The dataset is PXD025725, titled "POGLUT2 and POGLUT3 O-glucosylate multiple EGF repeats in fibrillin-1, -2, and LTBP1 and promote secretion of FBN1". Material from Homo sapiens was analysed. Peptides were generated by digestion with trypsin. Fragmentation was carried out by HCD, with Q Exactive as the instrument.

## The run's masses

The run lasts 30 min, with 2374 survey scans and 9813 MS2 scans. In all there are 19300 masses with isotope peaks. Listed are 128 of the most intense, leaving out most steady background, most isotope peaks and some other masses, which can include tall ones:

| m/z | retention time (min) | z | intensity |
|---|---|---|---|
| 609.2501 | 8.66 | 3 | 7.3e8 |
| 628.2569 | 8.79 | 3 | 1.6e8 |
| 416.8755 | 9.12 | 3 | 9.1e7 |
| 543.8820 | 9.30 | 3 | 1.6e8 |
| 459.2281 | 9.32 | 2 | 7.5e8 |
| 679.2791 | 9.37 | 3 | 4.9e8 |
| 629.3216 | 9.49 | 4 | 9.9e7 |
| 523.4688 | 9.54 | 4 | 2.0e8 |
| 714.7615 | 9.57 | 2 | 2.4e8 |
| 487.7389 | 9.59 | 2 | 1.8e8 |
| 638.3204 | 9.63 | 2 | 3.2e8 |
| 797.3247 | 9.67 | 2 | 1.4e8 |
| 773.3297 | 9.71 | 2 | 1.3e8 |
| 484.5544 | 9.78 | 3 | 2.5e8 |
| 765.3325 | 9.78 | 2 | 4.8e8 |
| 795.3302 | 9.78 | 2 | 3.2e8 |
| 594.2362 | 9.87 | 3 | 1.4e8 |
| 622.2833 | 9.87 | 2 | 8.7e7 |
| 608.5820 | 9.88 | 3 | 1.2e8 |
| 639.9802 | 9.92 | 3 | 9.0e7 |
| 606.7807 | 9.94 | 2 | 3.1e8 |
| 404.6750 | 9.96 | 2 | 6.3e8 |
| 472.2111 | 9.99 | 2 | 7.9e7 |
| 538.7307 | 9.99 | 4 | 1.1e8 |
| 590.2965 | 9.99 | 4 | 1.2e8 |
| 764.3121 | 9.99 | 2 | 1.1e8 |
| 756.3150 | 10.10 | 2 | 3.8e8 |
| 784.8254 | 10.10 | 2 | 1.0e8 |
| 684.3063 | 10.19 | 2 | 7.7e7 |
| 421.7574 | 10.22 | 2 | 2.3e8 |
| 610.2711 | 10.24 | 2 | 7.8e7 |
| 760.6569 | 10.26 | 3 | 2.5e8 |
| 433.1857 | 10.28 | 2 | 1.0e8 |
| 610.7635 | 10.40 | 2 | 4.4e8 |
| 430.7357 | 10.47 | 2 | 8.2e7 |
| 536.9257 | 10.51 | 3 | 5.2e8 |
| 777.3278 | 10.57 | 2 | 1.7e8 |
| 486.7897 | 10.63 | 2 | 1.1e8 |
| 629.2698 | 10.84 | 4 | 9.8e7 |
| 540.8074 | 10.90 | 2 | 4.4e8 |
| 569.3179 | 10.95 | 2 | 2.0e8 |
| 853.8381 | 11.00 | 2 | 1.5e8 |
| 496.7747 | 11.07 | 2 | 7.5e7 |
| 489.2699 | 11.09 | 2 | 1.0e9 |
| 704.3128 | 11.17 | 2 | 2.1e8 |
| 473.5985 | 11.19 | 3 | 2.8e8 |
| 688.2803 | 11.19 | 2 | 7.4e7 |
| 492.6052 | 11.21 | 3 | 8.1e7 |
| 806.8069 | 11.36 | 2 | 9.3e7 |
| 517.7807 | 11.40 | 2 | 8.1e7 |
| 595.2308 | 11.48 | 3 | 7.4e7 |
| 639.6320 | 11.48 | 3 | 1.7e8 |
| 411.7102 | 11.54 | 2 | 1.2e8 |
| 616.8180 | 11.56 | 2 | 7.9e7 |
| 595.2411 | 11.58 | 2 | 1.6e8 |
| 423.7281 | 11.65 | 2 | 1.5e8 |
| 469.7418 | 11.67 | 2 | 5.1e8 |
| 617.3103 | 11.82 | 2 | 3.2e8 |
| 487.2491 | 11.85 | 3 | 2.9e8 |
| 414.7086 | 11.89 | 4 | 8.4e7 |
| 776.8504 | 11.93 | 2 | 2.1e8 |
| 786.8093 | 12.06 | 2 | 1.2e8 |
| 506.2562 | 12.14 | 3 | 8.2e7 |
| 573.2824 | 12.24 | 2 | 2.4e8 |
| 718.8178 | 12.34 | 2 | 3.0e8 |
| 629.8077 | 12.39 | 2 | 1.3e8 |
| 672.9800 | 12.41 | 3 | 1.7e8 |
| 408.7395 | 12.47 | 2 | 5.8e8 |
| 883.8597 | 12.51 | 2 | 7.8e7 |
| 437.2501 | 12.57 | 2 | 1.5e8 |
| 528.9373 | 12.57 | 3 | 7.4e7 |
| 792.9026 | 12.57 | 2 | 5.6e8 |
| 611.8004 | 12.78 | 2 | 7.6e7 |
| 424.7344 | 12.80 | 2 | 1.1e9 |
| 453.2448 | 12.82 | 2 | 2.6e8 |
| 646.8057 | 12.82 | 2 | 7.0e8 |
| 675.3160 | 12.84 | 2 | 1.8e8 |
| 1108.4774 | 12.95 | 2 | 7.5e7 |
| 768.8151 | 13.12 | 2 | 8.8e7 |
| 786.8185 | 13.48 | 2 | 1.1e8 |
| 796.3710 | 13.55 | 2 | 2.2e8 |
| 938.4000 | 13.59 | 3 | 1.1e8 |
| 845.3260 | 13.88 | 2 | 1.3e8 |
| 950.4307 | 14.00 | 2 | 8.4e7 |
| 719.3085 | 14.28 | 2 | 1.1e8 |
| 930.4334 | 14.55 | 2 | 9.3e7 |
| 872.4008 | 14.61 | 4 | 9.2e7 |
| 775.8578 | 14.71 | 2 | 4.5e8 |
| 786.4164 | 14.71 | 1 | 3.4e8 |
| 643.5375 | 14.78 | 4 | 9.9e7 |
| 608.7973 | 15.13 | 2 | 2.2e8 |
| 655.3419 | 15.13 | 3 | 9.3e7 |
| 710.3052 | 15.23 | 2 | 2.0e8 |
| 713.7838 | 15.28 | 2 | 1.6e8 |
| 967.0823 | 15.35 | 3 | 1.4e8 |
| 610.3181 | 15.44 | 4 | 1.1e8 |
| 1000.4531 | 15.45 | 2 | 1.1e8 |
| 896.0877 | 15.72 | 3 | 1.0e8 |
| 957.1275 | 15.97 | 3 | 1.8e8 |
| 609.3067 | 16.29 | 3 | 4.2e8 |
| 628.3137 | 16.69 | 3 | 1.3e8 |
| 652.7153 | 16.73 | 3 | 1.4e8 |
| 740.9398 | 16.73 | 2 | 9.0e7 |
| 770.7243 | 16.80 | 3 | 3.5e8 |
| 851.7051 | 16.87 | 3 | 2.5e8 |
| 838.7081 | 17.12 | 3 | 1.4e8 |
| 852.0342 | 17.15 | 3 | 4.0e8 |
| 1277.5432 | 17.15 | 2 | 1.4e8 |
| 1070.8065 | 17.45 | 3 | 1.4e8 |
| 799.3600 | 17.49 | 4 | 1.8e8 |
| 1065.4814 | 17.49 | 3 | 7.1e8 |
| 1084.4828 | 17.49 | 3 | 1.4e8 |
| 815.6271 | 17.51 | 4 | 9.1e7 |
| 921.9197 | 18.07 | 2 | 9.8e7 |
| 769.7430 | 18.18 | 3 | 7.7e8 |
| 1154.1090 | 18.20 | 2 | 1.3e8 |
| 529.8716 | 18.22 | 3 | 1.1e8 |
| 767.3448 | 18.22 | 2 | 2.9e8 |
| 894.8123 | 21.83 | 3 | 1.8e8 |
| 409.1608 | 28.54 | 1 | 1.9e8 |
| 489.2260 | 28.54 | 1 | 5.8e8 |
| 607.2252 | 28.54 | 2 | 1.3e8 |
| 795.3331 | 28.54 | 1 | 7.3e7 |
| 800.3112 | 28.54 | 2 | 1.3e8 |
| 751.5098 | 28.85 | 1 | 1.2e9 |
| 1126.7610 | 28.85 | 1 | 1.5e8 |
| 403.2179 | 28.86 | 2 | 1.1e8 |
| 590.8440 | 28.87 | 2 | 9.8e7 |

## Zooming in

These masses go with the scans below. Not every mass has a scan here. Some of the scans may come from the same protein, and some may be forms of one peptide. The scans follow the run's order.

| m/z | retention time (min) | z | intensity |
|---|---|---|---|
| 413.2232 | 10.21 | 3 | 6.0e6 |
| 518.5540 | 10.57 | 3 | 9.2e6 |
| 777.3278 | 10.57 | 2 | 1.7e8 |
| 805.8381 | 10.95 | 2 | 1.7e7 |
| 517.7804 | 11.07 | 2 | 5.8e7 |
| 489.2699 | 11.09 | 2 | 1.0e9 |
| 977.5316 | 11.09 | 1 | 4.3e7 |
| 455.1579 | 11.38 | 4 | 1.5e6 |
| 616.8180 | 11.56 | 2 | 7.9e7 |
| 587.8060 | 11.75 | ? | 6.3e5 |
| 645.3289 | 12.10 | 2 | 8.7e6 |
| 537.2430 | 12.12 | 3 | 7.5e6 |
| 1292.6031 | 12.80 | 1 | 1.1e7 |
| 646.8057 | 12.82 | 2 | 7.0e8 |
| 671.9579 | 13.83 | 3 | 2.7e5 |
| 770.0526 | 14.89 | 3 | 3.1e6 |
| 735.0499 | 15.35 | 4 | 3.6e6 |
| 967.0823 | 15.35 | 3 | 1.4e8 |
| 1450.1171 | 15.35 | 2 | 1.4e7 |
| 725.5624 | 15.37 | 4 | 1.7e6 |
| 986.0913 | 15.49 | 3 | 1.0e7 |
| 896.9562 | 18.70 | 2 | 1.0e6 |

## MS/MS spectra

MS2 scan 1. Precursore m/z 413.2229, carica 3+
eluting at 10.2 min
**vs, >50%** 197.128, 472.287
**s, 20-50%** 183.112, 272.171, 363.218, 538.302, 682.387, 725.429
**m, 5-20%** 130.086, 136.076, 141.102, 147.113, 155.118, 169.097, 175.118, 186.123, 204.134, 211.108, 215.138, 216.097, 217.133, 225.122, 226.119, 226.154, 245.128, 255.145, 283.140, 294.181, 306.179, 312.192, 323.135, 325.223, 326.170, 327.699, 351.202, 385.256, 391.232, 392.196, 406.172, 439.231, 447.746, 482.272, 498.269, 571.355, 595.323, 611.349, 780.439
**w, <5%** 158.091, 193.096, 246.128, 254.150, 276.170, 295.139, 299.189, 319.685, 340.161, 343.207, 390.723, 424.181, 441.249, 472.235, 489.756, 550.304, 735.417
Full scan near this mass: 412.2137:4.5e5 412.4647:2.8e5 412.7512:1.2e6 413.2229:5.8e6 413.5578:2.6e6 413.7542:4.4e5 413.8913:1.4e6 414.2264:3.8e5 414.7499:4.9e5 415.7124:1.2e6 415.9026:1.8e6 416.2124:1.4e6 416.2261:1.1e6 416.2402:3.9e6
Fragment matches: 147.113 (y1+), 294.181 (y2+), 441.249 (y3+), 538.302 (y4+), 780.439 (y6+), 390.723 (y6++), 447.746 (y7++), 498.269 (y8++), 130.086 (y1-NH3+), 276.170 (y2-H2O+), 439.231 (y7-NH3++), 489.756 (y8-NH3++), 225.122 (b2-H2O+), 326.170 (b3-H2O+), 215.138 (a2+), 392.196 (internal PFF)
Possible sequences:
* EITNGK[Carbamidomethyl]PFFK, 70%

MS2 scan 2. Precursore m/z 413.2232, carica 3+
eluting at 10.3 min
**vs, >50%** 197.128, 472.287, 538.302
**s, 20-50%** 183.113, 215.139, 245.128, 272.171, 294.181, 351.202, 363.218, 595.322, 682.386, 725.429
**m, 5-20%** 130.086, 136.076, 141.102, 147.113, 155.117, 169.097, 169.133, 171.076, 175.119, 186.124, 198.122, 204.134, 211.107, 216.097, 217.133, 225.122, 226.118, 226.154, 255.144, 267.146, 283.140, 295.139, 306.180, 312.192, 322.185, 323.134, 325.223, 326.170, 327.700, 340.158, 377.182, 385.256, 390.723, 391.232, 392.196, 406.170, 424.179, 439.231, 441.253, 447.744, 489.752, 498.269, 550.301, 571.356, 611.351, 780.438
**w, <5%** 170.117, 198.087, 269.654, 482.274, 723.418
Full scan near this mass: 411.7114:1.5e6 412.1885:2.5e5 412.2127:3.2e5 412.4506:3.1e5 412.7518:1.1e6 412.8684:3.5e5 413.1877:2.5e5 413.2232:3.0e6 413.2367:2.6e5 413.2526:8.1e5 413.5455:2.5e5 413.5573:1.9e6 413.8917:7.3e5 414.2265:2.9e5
Fragment matches: 147.113 (y1+), 294.181 (y2+), 441.253 (y3+), 538.302 (y4+), 269.654 (y4++), 723.418 (y5+), 780.438 (y6+), 390.723 (y6++), 447.744 (y7++), 498.269 (y8++), 130.086 (y1-NH3+), 439.231 (y7-NH3++), 489.752 (y8-NH3++), 225.122 (b2-H2O+), 326.170 (b3-H2O+), 215.139 (a2+), 392.196 (internal PFF)
Possible sequences:
* EITNGK[Carbamidomethyl]PFFK, 90%

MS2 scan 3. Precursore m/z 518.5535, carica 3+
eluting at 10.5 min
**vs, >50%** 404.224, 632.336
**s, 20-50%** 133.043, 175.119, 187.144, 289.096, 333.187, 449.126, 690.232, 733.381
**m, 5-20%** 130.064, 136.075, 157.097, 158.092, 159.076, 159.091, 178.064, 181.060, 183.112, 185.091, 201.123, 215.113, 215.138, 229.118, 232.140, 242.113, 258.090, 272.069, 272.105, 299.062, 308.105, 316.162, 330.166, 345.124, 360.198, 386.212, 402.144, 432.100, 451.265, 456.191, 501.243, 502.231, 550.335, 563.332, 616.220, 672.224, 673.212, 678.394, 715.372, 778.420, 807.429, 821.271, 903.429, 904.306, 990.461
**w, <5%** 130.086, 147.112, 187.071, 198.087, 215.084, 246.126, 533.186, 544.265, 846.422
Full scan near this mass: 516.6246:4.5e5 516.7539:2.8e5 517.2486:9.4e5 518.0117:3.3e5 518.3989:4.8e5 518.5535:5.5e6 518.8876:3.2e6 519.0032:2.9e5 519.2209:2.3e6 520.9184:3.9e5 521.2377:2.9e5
Fragment matches: 175.119 (y1+), 232.140 (y2+), 333.187 (y3+), 404.224 (y4+), 632.336 (y6+), 733.381 (y7+), 289.096 (b2+), 449.126 (b3+), 690.232 (b6+), 821.271 (b7+), 158.092 (y1-NH3+), 215.113 (y2-NH3+), 316.162 (y3-NH3+), 386.212 (y4-H2O+), 501.243 (y5-H2O+), 715.372 (y7-H2O+), 903.429 (y9-H2O+), 990.461 (y10-H2O+), 544.265 (y11-H2O++), 272.069 (b2-NH3+), 432.100 (b3-NH3+), 672.224 (b6-H2O+), 904.306 (b8-H2O+), 133.043 (a1+), 157.097 (internal PS-CO), 159.076 (internal TG), 185.091 (internal PS), 187.071 (internal DA), 187.144 (internal TL-CO), 201.123 (internal LD-CO), 215.138 (internal TL), 229.118 (internal LD), 242.113 (internal PSG), 258.090 (internal C[Carbamidomethyl]P), 330.166 (internal TLD), 345.124 (internal C[Carbamidomethyl]PS), 402.144 (internal C[Carbamidomethyl]PSG)
Possible sequences:
* C[Carbamidomethyl]QC[Carbamidomethyl]PSGMTLDATGR, 99%

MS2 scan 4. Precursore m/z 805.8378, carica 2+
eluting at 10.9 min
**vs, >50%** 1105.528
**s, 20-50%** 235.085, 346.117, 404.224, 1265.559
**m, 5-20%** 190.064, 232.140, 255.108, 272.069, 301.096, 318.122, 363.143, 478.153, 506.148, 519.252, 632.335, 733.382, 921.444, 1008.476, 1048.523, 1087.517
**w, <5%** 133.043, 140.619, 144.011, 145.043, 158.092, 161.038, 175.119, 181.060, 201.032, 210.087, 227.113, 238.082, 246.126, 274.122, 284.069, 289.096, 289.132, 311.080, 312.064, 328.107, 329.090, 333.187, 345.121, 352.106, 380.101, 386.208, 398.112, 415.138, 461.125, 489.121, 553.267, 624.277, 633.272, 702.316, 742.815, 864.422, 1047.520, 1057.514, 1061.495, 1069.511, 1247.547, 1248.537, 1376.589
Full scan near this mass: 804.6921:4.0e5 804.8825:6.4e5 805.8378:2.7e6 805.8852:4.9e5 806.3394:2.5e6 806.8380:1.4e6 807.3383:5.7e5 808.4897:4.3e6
Compared with scan 3, the neutral mass is about 57.02 Da heavier. The peaks in common include that scan's y1+, y2+, y3+, y4+, y6+ and y7+. Shifted by that mass: that scan's b2+ to 346.117, b3+ to 506.148.
Fragment matches: 175.119 (y1+), 232.140 (y2+), 333.187 (y3+), 404.224 (y4+), 519.252 (y5+), 632.335 (y6+), 733.382 (y7+), 864.422 (y8+), 921.444 (y9+), 1008.476 (y10+), 1105.528 (y11+), 553.267 (y11++), 1265.559 (y12+), 346.117 (b2+), 506.148 (b3+), 158.092 (y1-NH3+), 1087.517 (y11-H2O+), 1247.547 (y12-H2O+), 1248.537 (y12-NH3+), 624.277 (y12-H2O++), 1376.589 (y13-NH3+), 328.107 (b2-H2O+), 329.090 (b2-NH3+), 489.121 (b3-NH3+), 190.064 (a1+), 318.122 (a2+), 478.153 (a3+), 289.096 (internal QC[Carbamidomethyl]), 345.121 (internal C[Carbamidomethyl]PS), 133.043 (immonium C(cam))
Possible sequences:
* [Carbamidomethyl]-C[Carbamidomethyl]QC[Carbamidomethyl]PSGMTLDATGR, 65%

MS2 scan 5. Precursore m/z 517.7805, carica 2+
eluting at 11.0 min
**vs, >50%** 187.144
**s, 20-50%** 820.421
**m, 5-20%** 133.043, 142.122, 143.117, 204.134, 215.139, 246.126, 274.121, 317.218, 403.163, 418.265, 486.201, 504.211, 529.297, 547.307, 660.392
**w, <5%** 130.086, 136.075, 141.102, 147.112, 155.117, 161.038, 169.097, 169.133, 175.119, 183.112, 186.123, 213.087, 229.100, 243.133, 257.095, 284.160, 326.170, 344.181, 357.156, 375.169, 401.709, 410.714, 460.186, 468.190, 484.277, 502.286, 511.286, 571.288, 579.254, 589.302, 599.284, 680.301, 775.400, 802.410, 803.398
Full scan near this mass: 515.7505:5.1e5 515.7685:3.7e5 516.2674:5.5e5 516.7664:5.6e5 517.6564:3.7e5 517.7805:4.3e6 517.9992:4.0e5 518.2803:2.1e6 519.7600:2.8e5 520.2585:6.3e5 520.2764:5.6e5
Fragment matches: no assignments
Possible sequences: not identified

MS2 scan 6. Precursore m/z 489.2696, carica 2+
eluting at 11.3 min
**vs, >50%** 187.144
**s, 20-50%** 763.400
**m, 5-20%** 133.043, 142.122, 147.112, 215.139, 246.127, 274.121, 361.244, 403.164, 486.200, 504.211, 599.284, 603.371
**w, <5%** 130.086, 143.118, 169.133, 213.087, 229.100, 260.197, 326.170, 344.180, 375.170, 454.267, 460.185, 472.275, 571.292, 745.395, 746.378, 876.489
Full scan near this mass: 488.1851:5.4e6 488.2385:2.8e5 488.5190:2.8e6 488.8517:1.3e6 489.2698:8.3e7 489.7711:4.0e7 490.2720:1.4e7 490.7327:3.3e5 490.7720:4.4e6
Fragment matches: 147.112 (y1+), 260.197 (y2+), 361.244 (y3+), 603.371 (y5+), 763.400 (y6+), 876.489 (y7+), 215.139 (b2+), 375.170 (b3+), 130.086 (y1-NH3+), 472.275 (y4-H2O+), 745.395 (y6-H2O+), 746.378 (y6-NH3+), 599.284 (b5-H2O+), 187.144 (a2+), 246.127 (internal IC[Carbamidomethyl]-CO), 274.121 (internal IC[Carbamidomethyl]), 326.170 (internal IET-H2O), 344.180 (internal IET), 403.164 (internal C[Carbamidomethyl]IE), 504.211 (internal C[Carbamidomethyl]IET), 133.043 (immonium C(cam))
Possible sequences:
* TIC[Carbamidomethyl]IETIK, 99%

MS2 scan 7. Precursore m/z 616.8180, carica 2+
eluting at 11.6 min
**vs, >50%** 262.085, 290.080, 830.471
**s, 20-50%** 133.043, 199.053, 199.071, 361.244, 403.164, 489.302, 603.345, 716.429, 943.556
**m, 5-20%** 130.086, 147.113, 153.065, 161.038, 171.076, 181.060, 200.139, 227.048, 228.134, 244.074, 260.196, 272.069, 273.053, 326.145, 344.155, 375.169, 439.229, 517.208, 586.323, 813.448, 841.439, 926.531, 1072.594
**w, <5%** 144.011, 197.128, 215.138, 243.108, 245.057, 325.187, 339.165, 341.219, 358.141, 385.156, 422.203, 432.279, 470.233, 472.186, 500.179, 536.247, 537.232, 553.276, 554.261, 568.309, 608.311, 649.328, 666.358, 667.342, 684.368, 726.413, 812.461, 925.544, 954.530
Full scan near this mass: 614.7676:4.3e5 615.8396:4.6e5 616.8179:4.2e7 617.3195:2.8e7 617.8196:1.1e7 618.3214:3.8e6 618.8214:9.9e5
Fragment matches: 147.113 (y1+), 260.196 (y2+), 361.244 (y3+), 432.279 (y4+), 489.302 (y5+), 603.345 (y6+), 716.429 (y7+), 830.471 (y8+), 943.556 (y9+), 1072.594 (y10+), 290.080 (b2+), 403.164 (b3+), 517.208 (b4+), 130.086 (y1-NH3+), 586.323 (y6-NH3+), 812.461 (y8-H2O+), 813.448 (y8-NH3+), 925.544 (y9-H2O+), 926.531 (y9-NH3+), 272.069 (b2-H2O+), 385.156 (b3-H2O+), 500.179 (b4-NH3+), 133.043 (a1+), 262.085 (a2+), 375.169 (a3+), 608.311 (p-NH3++), 197.128 (internal TL-H2O), 200.139 (internal IN-CO), 215.138 (internal TL), 228.134 (internal IN), 243.108 (internal NGA), 341.219 (internal INI), 344.155 (internal NGAT)
Possible sequences:
* C[Carbamidomethyl]EININGATLK, 99%

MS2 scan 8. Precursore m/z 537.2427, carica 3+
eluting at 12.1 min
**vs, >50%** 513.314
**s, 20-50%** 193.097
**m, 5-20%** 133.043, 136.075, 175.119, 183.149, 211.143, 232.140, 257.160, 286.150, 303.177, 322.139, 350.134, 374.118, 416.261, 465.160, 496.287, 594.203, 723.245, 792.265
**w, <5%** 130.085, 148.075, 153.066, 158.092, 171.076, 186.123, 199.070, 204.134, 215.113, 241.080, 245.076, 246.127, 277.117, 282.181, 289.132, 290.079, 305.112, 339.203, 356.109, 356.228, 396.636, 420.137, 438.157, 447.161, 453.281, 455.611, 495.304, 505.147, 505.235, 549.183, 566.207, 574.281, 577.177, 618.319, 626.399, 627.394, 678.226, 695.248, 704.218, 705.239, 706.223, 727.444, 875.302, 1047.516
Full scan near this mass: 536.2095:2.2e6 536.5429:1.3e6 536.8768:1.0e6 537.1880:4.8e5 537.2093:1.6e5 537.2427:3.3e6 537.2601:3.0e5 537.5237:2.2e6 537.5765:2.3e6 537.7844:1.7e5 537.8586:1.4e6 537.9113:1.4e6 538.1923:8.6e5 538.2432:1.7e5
Fragment matches: 175.119 (y1+), 232.140 (y2+), 303.177 (y3+), 416.261 (y4+), 513.314 (y5+), 257.160 (y5++), 626.399 (y6+), 727.444 (y7+), 350.134 (b2+), 465.160 (b3+), 594.203 (b4+), 723.245 (b5+), 158.092 (y1-NH3+), 215.113 (y2-NH3+), 286.150 (y3-NH3+), 496.287 (y5-NH3+), 705.239 (b5-H2O+), 193.097 (a1+), 322.139 (a2+), 566.207 (a4+), 695.248 (a5+), 183.149 (internal LP-CO), 211.143 (internal LP), 245.076 (internal ED), 282.181 (internal PIA), 290.079 (internal EC[Carbamidomethyl]), 339.203 (internal PIAG), 356.109 (internal EDE-H2O), 374.118 (internal EDE), 133.043 (immonium C(cam)), 136.075 (immonium Y)
Possible sequences:
* [Carbamidomethyl]-YEDEEC[Carbamidomethyl]TLPIAGR, 70%

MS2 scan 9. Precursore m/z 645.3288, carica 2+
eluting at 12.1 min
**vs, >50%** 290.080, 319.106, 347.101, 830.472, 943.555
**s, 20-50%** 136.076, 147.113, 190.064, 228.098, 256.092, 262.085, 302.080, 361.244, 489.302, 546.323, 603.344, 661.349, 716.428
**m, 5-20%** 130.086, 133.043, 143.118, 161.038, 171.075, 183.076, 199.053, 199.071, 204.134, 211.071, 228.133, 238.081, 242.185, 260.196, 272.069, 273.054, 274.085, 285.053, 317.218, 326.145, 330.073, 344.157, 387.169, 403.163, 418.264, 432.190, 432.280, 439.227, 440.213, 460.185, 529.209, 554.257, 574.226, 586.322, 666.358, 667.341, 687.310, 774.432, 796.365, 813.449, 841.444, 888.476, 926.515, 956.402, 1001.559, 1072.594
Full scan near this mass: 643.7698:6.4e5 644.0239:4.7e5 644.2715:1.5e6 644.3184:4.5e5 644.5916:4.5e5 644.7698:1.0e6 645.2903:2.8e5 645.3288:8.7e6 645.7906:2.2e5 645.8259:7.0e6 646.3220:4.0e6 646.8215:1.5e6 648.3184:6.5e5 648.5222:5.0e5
Compared with scan 7, this peptide measures about 57.02 Da heavier. Shared peaks include scan 7's y3+, y4+, y5+, y6+, y7+, y8+, y9+ and y10+. Moved by the same mass: scan 7's b2+ to 347.101, b3+ to 460.185, b4+ to 574.226.
Fragment matches: 147.113 (y1+), 260.196 (y2+), 361.244 (y3+), 432.280 (y4+), 489.302 (y5+), 603.344 (y6+), 716.428 (y7+), 830.472 (y8+), 943.555 (y9+), 1072.594 (y10+), 347.101 (b2+), 460.185 (b3+), 574.226 (b4+), 687.310 (b5+), 130.086 (y1-NH3+), 242.185 (y2-H2O+), 586.322 (y6-NH3+), 813.449 (y8-NH3+), 190.064 (a1+), 319.106 (a2+), 432.190 (a3+), 228.133 (internal IN), 344.157 (internal NGAT), 133.043 (immonium C(cam))
Possible sequences:
* [Carbamidomethyl]-C[Carbamidomethyl]EININGATLK, 75%

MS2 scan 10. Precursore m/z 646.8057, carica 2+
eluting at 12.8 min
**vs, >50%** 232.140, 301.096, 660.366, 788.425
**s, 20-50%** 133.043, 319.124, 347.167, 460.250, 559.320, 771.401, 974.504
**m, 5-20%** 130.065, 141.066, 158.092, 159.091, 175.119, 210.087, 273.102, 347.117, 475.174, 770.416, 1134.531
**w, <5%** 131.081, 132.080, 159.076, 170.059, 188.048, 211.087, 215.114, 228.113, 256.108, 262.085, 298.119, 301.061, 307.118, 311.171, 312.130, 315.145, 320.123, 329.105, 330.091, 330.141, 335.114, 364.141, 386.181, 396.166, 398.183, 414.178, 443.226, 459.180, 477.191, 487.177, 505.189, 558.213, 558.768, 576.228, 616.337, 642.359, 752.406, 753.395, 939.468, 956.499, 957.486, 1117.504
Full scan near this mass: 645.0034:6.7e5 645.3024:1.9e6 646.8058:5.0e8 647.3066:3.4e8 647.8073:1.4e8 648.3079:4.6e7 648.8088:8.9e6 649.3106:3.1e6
Fragment matches: 175.119 (y1+), 232.140 (y2+), 347.167 (y3+), 460.250 (y4+), 559.320 (y5+), 660.366 (y6+), 788.425 (y7+), 974.504 (y8+), 1134.531 (y9+), 159.076 (b2+), 505.189 (b4+), 158.092 (y1-NH3+), 215.114 (y2-NH3+), 330.141 (y3-NH3+), 443.226 (y4-NH3+), 642.359 (y6-H2O+), 770.416 (y7-H2O+), 771.401 (y7-NH3+), 956.499 (y8-H2O+), 957.486 (y8-NH3+), 1117.504 (y9-NH3+), 558.768 (y9-H2O++), 141.066 (b2-H2O+), 301.096 (b3-H2O+), 487.177 (b4-H2O+), 131.081 (a2+), 477.191 (a4+), 262.085 (internal TC[Carbamidomethyl]), 315.145 (internal WQ), 319.124 (internal C[Carbamidomethyl]W-CO), 347.117 (internal C[Carbamidomethyl]W), 475.174 (internal C[Carbamidomethyl]WQ), 133.043 (immonium C(cam)), 159.091 (immonium W)
Possible sequences:
* GTC[Carbamidomethyl]WQTVIDGR, 99%

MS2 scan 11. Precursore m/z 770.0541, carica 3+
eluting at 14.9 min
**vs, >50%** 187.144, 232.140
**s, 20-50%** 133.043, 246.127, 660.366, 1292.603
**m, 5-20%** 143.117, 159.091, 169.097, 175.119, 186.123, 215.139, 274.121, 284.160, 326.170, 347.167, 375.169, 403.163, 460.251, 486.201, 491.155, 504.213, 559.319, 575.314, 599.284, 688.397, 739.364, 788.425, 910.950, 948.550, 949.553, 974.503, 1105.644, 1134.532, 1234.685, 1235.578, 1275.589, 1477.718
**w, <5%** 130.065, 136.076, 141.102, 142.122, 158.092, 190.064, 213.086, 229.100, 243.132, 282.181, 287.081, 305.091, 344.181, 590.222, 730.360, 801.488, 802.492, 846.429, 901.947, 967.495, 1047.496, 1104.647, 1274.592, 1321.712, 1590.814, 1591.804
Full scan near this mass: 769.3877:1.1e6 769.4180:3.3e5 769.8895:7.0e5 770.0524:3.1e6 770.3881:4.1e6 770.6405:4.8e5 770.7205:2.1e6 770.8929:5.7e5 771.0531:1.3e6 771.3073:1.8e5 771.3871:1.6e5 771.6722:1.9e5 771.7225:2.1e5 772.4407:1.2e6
Compared with scan 10, this peptide measures about 1015.54 Da heavier. The peaks in common include scan 10's y2+, y3+, y4+, y5+, y6+, y7+, y8+ and y9+.
Fragment matches: 175.119 (y1+), 232.140 (y2+), 347.167 (y3+), 460.251 (y4+), 559.319 (y5+), 660.366 (y6+), 788.425 (y7+), 974.503 (y8+), 1134.532 (y9+), 1235.578 (y10+), 1292.603 (y11+), 1477.718 (y12+), 739.364 (y12++), 1590.814 (y13+), 846.429 (y14++), 910.950 (y15++), 967.495 (y16++), 215.139 (b2+), 375.169 (b3+), 158.092 (y1-NH3+), 1274.592 (y11-H2O+), 730.360 (y12-H2O++), 901.947 (y15-H2O++), 599.284 (b5-H2O+), 187.144 (a2+), 243.132 (internal IE), 246.127 (internal IC[Carbamidomethyl]-CO), 274.121 (internal IC[Carbamidomethyl]), 326.170 (internal IET-H2O), 344.181 (internal IET), 403.163 (internal C[Carbamidomethyl]IE), 504.213 (internal C[Carbamidomethyl]IET), 133.043 (immonium C(cam)), 159.091 (immonium W), 1275.589 (y11-H2O+ isotope), 1591.804 (y13+ isotope)
Possible sequences:
* TIC[Carbamidomethyl]IETIK[Carbamidomethyl]GTC[Carbamidomethyl]WQTVIDGR, 90%

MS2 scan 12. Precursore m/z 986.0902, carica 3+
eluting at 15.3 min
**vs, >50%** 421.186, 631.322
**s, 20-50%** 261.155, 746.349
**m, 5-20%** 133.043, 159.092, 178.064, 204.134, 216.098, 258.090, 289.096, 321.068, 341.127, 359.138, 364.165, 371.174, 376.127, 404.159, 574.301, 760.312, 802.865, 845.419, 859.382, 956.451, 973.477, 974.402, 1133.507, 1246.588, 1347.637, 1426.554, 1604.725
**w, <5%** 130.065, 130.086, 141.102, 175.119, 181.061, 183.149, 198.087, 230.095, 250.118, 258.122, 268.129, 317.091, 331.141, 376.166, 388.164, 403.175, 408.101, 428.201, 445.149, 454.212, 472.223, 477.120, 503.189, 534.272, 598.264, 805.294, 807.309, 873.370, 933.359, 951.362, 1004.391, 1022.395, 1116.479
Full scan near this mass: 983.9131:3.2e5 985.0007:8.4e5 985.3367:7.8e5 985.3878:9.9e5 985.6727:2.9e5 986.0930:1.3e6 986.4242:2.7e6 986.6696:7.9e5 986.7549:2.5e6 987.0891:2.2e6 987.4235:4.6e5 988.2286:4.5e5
Fragment matches: no assignments
Possible sequences: no peptide assigned

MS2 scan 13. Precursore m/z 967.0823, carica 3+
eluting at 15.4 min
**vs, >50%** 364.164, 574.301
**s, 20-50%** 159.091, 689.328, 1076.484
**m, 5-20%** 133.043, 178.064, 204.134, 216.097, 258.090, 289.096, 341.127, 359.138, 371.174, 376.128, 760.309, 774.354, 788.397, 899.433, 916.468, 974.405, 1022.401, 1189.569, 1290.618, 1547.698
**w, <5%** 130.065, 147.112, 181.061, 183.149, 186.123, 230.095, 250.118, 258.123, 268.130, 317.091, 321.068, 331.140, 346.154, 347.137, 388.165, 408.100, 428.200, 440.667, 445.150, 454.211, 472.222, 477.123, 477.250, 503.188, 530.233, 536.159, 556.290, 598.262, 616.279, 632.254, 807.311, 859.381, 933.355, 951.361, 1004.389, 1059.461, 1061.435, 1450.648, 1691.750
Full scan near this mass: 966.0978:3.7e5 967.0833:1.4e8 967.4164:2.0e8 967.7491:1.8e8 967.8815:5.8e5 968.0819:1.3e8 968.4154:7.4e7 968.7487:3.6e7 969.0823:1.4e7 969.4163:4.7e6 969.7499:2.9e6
Fragment matches: 147.112 (y1+), 204.134 (y2+), 364.164 (y3+), 477.250 (y4+), 574.301 (y5+), 689.328 (y6+), 788.397 (y7+), 1076.484 (y9+), 1189.569 (y10+), 1290.618 (y11+), 1450.648 (y12+), 1547.698 (y13+), 774.354 (y13++), 1691.750 (y15+), 216.097 (b2+), 376.128 (b3+), 536.159 (b4+), 951.361 (b9+), 1022.401 (b10+), 186.123 (y2-H2O+), 346.154 (y3-H2O+), 347.137 (y3-NH3+), 899.433 (y8-NH3+), 1059.461 (y9-NH3+), 530.233 (y9-NH3++), 933.355 (b9-H2O+), 1004.389 (b10-H2O+), 230.095 (internal PC[Carbamidomethyl]-CO), 258.090 (internal PC[Carbamidomethyl]), 258.123 (internal AW), 289.096 (internal QC[Carbamidomethyl]), 321.068 (internal C[Carbamidomethyl]C[Carbamidomethyl]), 331.140 (internal WGS), 341.127 (internal PC[Carbamidomethyl]T-H2O), 359.138 (internal PC[Carbamidomethyl]T), 371.174 (internal PIC[Carbamidomethyl]), 388.165 (internal C[Carbamidomethyl]QV), 408.100 (internal C[Carbamidomethyl]C[Carbamidomethyl]S), 472.222 (internal PC[Carbamidomethyl]TL), 503.188 (internal C[Carbamidomethyl]QVD), 632.254 (internal PC[Carbamidomethyl]TLC[Carbamidomethyl]), 760.309 (internal PC[Carbamidomethyl]TLC[Carbamidomethyl]Q), 133.043 (immonium C(cam)), 159.091 (immonium W)
Possible sequences:
* SQC[Carbamidomethyl]C[Carbamidomethyl]SSLGAAWGSPC[Carbamidomethyl]TLC[Carbamidomethyl]QVDPIC[Carbamidomethyl]GK, 99%

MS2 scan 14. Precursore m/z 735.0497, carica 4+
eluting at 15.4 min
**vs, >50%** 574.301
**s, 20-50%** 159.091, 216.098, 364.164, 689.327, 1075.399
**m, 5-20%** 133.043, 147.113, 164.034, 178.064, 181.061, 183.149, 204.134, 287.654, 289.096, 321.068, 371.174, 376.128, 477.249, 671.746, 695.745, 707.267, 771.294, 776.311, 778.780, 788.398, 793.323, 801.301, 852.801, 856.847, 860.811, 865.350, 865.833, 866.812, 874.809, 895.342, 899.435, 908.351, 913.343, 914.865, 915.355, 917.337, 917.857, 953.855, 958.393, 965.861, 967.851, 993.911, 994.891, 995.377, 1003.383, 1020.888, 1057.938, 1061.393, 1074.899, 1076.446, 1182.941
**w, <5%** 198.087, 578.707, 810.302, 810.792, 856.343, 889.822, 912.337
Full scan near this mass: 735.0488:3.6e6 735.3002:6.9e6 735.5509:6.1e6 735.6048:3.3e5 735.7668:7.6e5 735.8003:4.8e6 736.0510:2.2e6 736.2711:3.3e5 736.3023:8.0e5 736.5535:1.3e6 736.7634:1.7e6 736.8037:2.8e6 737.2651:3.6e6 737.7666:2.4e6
Fragment matches: no assignments
Possible sequences: no peptide assigned

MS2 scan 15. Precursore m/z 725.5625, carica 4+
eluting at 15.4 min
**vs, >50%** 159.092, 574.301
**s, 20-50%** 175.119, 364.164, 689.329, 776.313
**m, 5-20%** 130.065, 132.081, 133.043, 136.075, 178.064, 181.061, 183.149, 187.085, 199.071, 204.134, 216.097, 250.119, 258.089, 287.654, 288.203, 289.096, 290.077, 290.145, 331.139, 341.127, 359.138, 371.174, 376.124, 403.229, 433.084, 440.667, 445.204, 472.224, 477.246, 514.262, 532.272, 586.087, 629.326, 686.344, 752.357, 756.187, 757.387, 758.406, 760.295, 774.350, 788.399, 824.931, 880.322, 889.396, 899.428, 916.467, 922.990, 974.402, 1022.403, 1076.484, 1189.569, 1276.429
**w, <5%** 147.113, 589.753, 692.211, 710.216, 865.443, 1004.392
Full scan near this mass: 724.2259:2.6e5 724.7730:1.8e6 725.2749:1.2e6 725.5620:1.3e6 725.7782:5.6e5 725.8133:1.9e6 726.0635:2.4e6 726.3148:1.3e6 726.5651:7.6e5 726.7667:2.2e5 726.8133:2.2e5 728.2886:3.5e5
The same neutral mass as scan 13, in a different charge state and at about the same time. Recurring here: scan 13's y3+, y4+, y5+, y6+, y7+, y9+, y10+ and y13++.
Fragment matches: 147.113 (y1+), 204.134 (y2+), 364.164 (y3+), 477.246 (y4+), 574.301 (y5+), 287.654 (y5++), 689.329 (y6+), 788.399 (y7+), 1076.484 (y9+), 1189.569 (y10+), 774.350 (y13++), 216.097 (b2+), 376.124 (b3+), 710.216 (b6+), 880.322 (b8+), 1022.403 (b10+), 899.428 (y8-NH3+), 199.071 (b2-NH3+), 692.211 (b6-H2O+), 1004.392 (b10-H2O+), 258.089 (internal PC[Carbamidomethyl]), 289.096 (internal QC[Carbamidomethyl]), 331.139 (internal WGS), 341.127 (internal PC[Carbamidomethyl]T-H2O), 359.138 (internal PC[Carbamidomethyl]T), 371.174 (internal PIC[Carbamidomethyl]), 472.224 (internal PC[Carbamidomethyl]TL), 133.043 (immonium C(cam)), 159.092 (immonium W)
Possible sequences:
* SQC[Carbamidomethyl]C[Carbamidomethyl]SSLGAAWGSPC[Carbamidomethyl]TLC[Carbamidomethyl]QVDPIC[Carbamidomethyl]GK, 99%

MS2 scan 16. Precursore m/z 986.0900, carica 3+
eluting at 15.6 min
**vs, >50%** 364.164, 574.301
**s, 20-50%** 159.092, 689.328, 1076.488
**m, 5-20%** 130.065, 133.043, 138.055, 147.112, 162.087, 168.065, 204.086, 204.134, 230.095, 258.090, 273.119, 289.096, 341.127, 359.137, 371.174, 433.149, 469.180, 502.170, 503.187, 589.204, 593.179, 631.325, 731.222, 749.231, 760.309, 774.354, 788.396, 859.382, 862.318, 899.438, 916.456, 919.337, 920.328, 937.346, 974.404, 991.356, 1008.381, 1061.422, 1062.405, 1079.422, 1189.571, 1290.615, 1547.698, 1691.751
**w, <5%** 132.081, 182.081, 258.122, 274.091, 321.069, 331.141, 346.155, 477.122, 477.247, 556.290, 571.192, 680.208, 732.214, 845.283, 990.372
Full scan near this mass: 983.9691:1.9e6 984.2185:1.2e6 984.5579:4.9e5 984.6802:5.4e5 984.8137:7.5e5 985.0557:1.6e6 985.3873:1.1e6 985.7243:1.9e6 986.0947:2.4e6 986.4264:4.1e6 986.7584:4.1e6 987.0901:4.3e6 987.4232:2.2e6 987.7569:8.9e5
Compared with scan 13, this peptide measures about 57.02 Da heavier. The peaks in common include scan 13's y6+, y7+, y9+, y10+, y11+, y13+, y13++ and y15+. Shifted by that mass: scan 13's b2+ to 273.119, b3+ to 433.149, b4+ to 593.179, b9+ to 1008.381, b10+ to 1079.422.
Fragment matches: 147.112 (y1+), 204.134 (y2+), 364.164 (y3+), 477.247 (y4+), 574.301 (y5+), 689.328 (y6+), 788.396 (y7+), 916.456 (y8+), 1076.488 (y9+), 1189.571 (y10+), 1290.615 (y11+), 1547.698 (y13+), 774.354 (y13++), 1691.751 (y15+), 273.119 (b2+), 433.149 (b3+), 593.179 (b4+), 680.208 (b5+), 937.346 (b8+), 1008.381 (b9+), 1079.422 (b10+), 346.155 (y3-H2O+), 749.231 (b6-H2O+), 862.318 (b7-H2O+), 919.337 (b8-H2O+), 920.328 (b8-NH3+), 990.372 (b9-H2O+), 991.356 (b9-NH3+), 1062.405 (b10-NH3+), 230.095 (internal PC[Carbamidomethyl]-CO), 258.090 (internal PC[Carbamidomethyl]), 258.122 (internal AW), 289.096 (internal QC[Carbamidomethyl]), 321.069 (internal C[Carbamidomethyl]C[Carbamidomethyl]), 331.141 (internal WGS), 341.127 (internal PC[Carbamidomethyl]T-H2O), 359.137 (internal PC[Carbamidomethyl]T), 371.174 (internal PIC[Carbamidomethyl]), 503.187 (internal C[Carbamidomethyl]QVD), 760.309 (internal PC[Carbamidomethyl]TLC[Carbamidomethyl]Q), 133.043 (immonium C(cam)), 159.092 (immonium W)
Possible sequences:
* [Carbamidomethyl]-SQC[Carbamidomethyl]C[Carbamidomethyl]SSLGAAWGSPC[Carbamidomethyl]TLC[Carbamidomethyl]QVDPIC[Carbamidomethyl]GK, 65%

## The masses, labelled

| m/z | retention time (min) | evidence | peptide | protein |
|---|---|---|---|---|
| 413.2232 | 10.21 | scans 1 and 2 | EITNGK[Carbamidomethyl]PFFK | FBN1 |
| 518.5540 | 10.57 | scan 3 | C[Carbamidomethyl]QC[Carbamidomethyl]PSGMTLDATGR | FBN1 |
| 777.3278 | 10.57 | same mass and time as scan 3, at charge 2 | C[Carbamidomethyl]QC[Carbamidomethyl]PSGMTLDATGR | FBN1 |
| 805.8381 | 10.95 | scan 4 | [Carbamidomethyl]-C[Carbamidomethyl]QC[Carbamidomethyl]PSGMTLDATGR (uncertain) | FBN1, if the peptide is right |
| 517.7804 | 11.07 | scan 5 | no label | - |
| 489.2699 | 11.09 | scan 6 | TIC[Carbamidomethyl]IETIK | FBN1 |
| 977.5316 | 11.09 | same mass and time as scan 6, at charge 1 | TIC[Carbamidomethyl]IETIK | FBN1 |
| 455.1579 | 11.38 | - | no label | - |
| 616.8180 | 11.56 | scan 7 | C[Carbamidomethyl]EININGATLK | FBN1 |
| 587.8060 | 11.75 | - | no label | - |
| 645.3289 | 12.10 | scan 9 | [Carbamidomethyl]-C[Carbamidomethyl]EININGATLK (uncertain) | FBN1, if the peptide is right |
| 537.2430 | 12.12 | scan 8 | [Carbamidomethyl]-YEDEEC[Carbamidomethyl]TLPIAGR (uncertain) | FBN1, if the peptide is right |
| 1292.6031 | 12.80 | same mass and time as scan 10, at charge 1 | GTC[Carbamidomethyl]WQTVIDGR | FBN1 |
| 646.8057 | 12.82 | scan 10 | GTC[Carbamidomethyl]WQTVIDGR | FBN1 |
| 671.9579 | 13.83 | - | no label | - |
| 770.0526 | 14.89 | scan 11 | TIC[Carbamidomethyl]IETIK[Carbamidomethyl]GTC[Carbamidomethyl]WQTVIDGR | FBN1 |
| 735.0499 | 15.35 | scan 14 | no label | - |
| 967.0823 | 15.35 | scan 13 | SQC[Carbamidomethyl]C[Carbamidomethyl]SSLGAAWGSPC[Carbamidomethyl]TLC[Carbamidomethyl]QVDPIC[Carbamidomethyl]GK | FBN1 |
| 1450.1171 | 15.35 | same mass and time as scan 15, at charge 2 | SQC[Carbamidomethyl]C[Carbamidomethyl]SSLGAAWGSPC[Carbamidomethyl]TLC[Carbamidomethyl]QVDPIC[Carbamidomethyl]GK | FBN1 |
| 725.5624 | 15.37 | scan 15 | SQC[Carbamidomethyl]C[Carbamidomethyl]SSLGAAWGSPC[Carbamidomethyl]TLC[Carbamidomethyl]QVDPIC[Carbamidomethyl]GK | FBN1 |
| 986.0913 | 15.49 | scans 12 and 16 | [Carbamidomethyl]-SQC[Carbamidomethyl]C[Carbamidomethyl]SSLGAAWGSPC[Carbamidomethyl]TLC[Carbamidomethyl]QVDPIC[Carbamidomethyl]GK (uncertain) | FBN1, if the peptide is right |
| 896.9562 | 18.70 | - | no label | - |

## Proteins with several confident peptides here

- Scans 2, 3, 6, 7, 10, 11, 13 and 15: 7 peptides of Fibrillin-1 (FBN1, P35555). These scans cover residues 843-898, 935-948 and 1018-1027 of its 2871 residues. Scans 1, 4, 8, 9 and 16 may belong here too.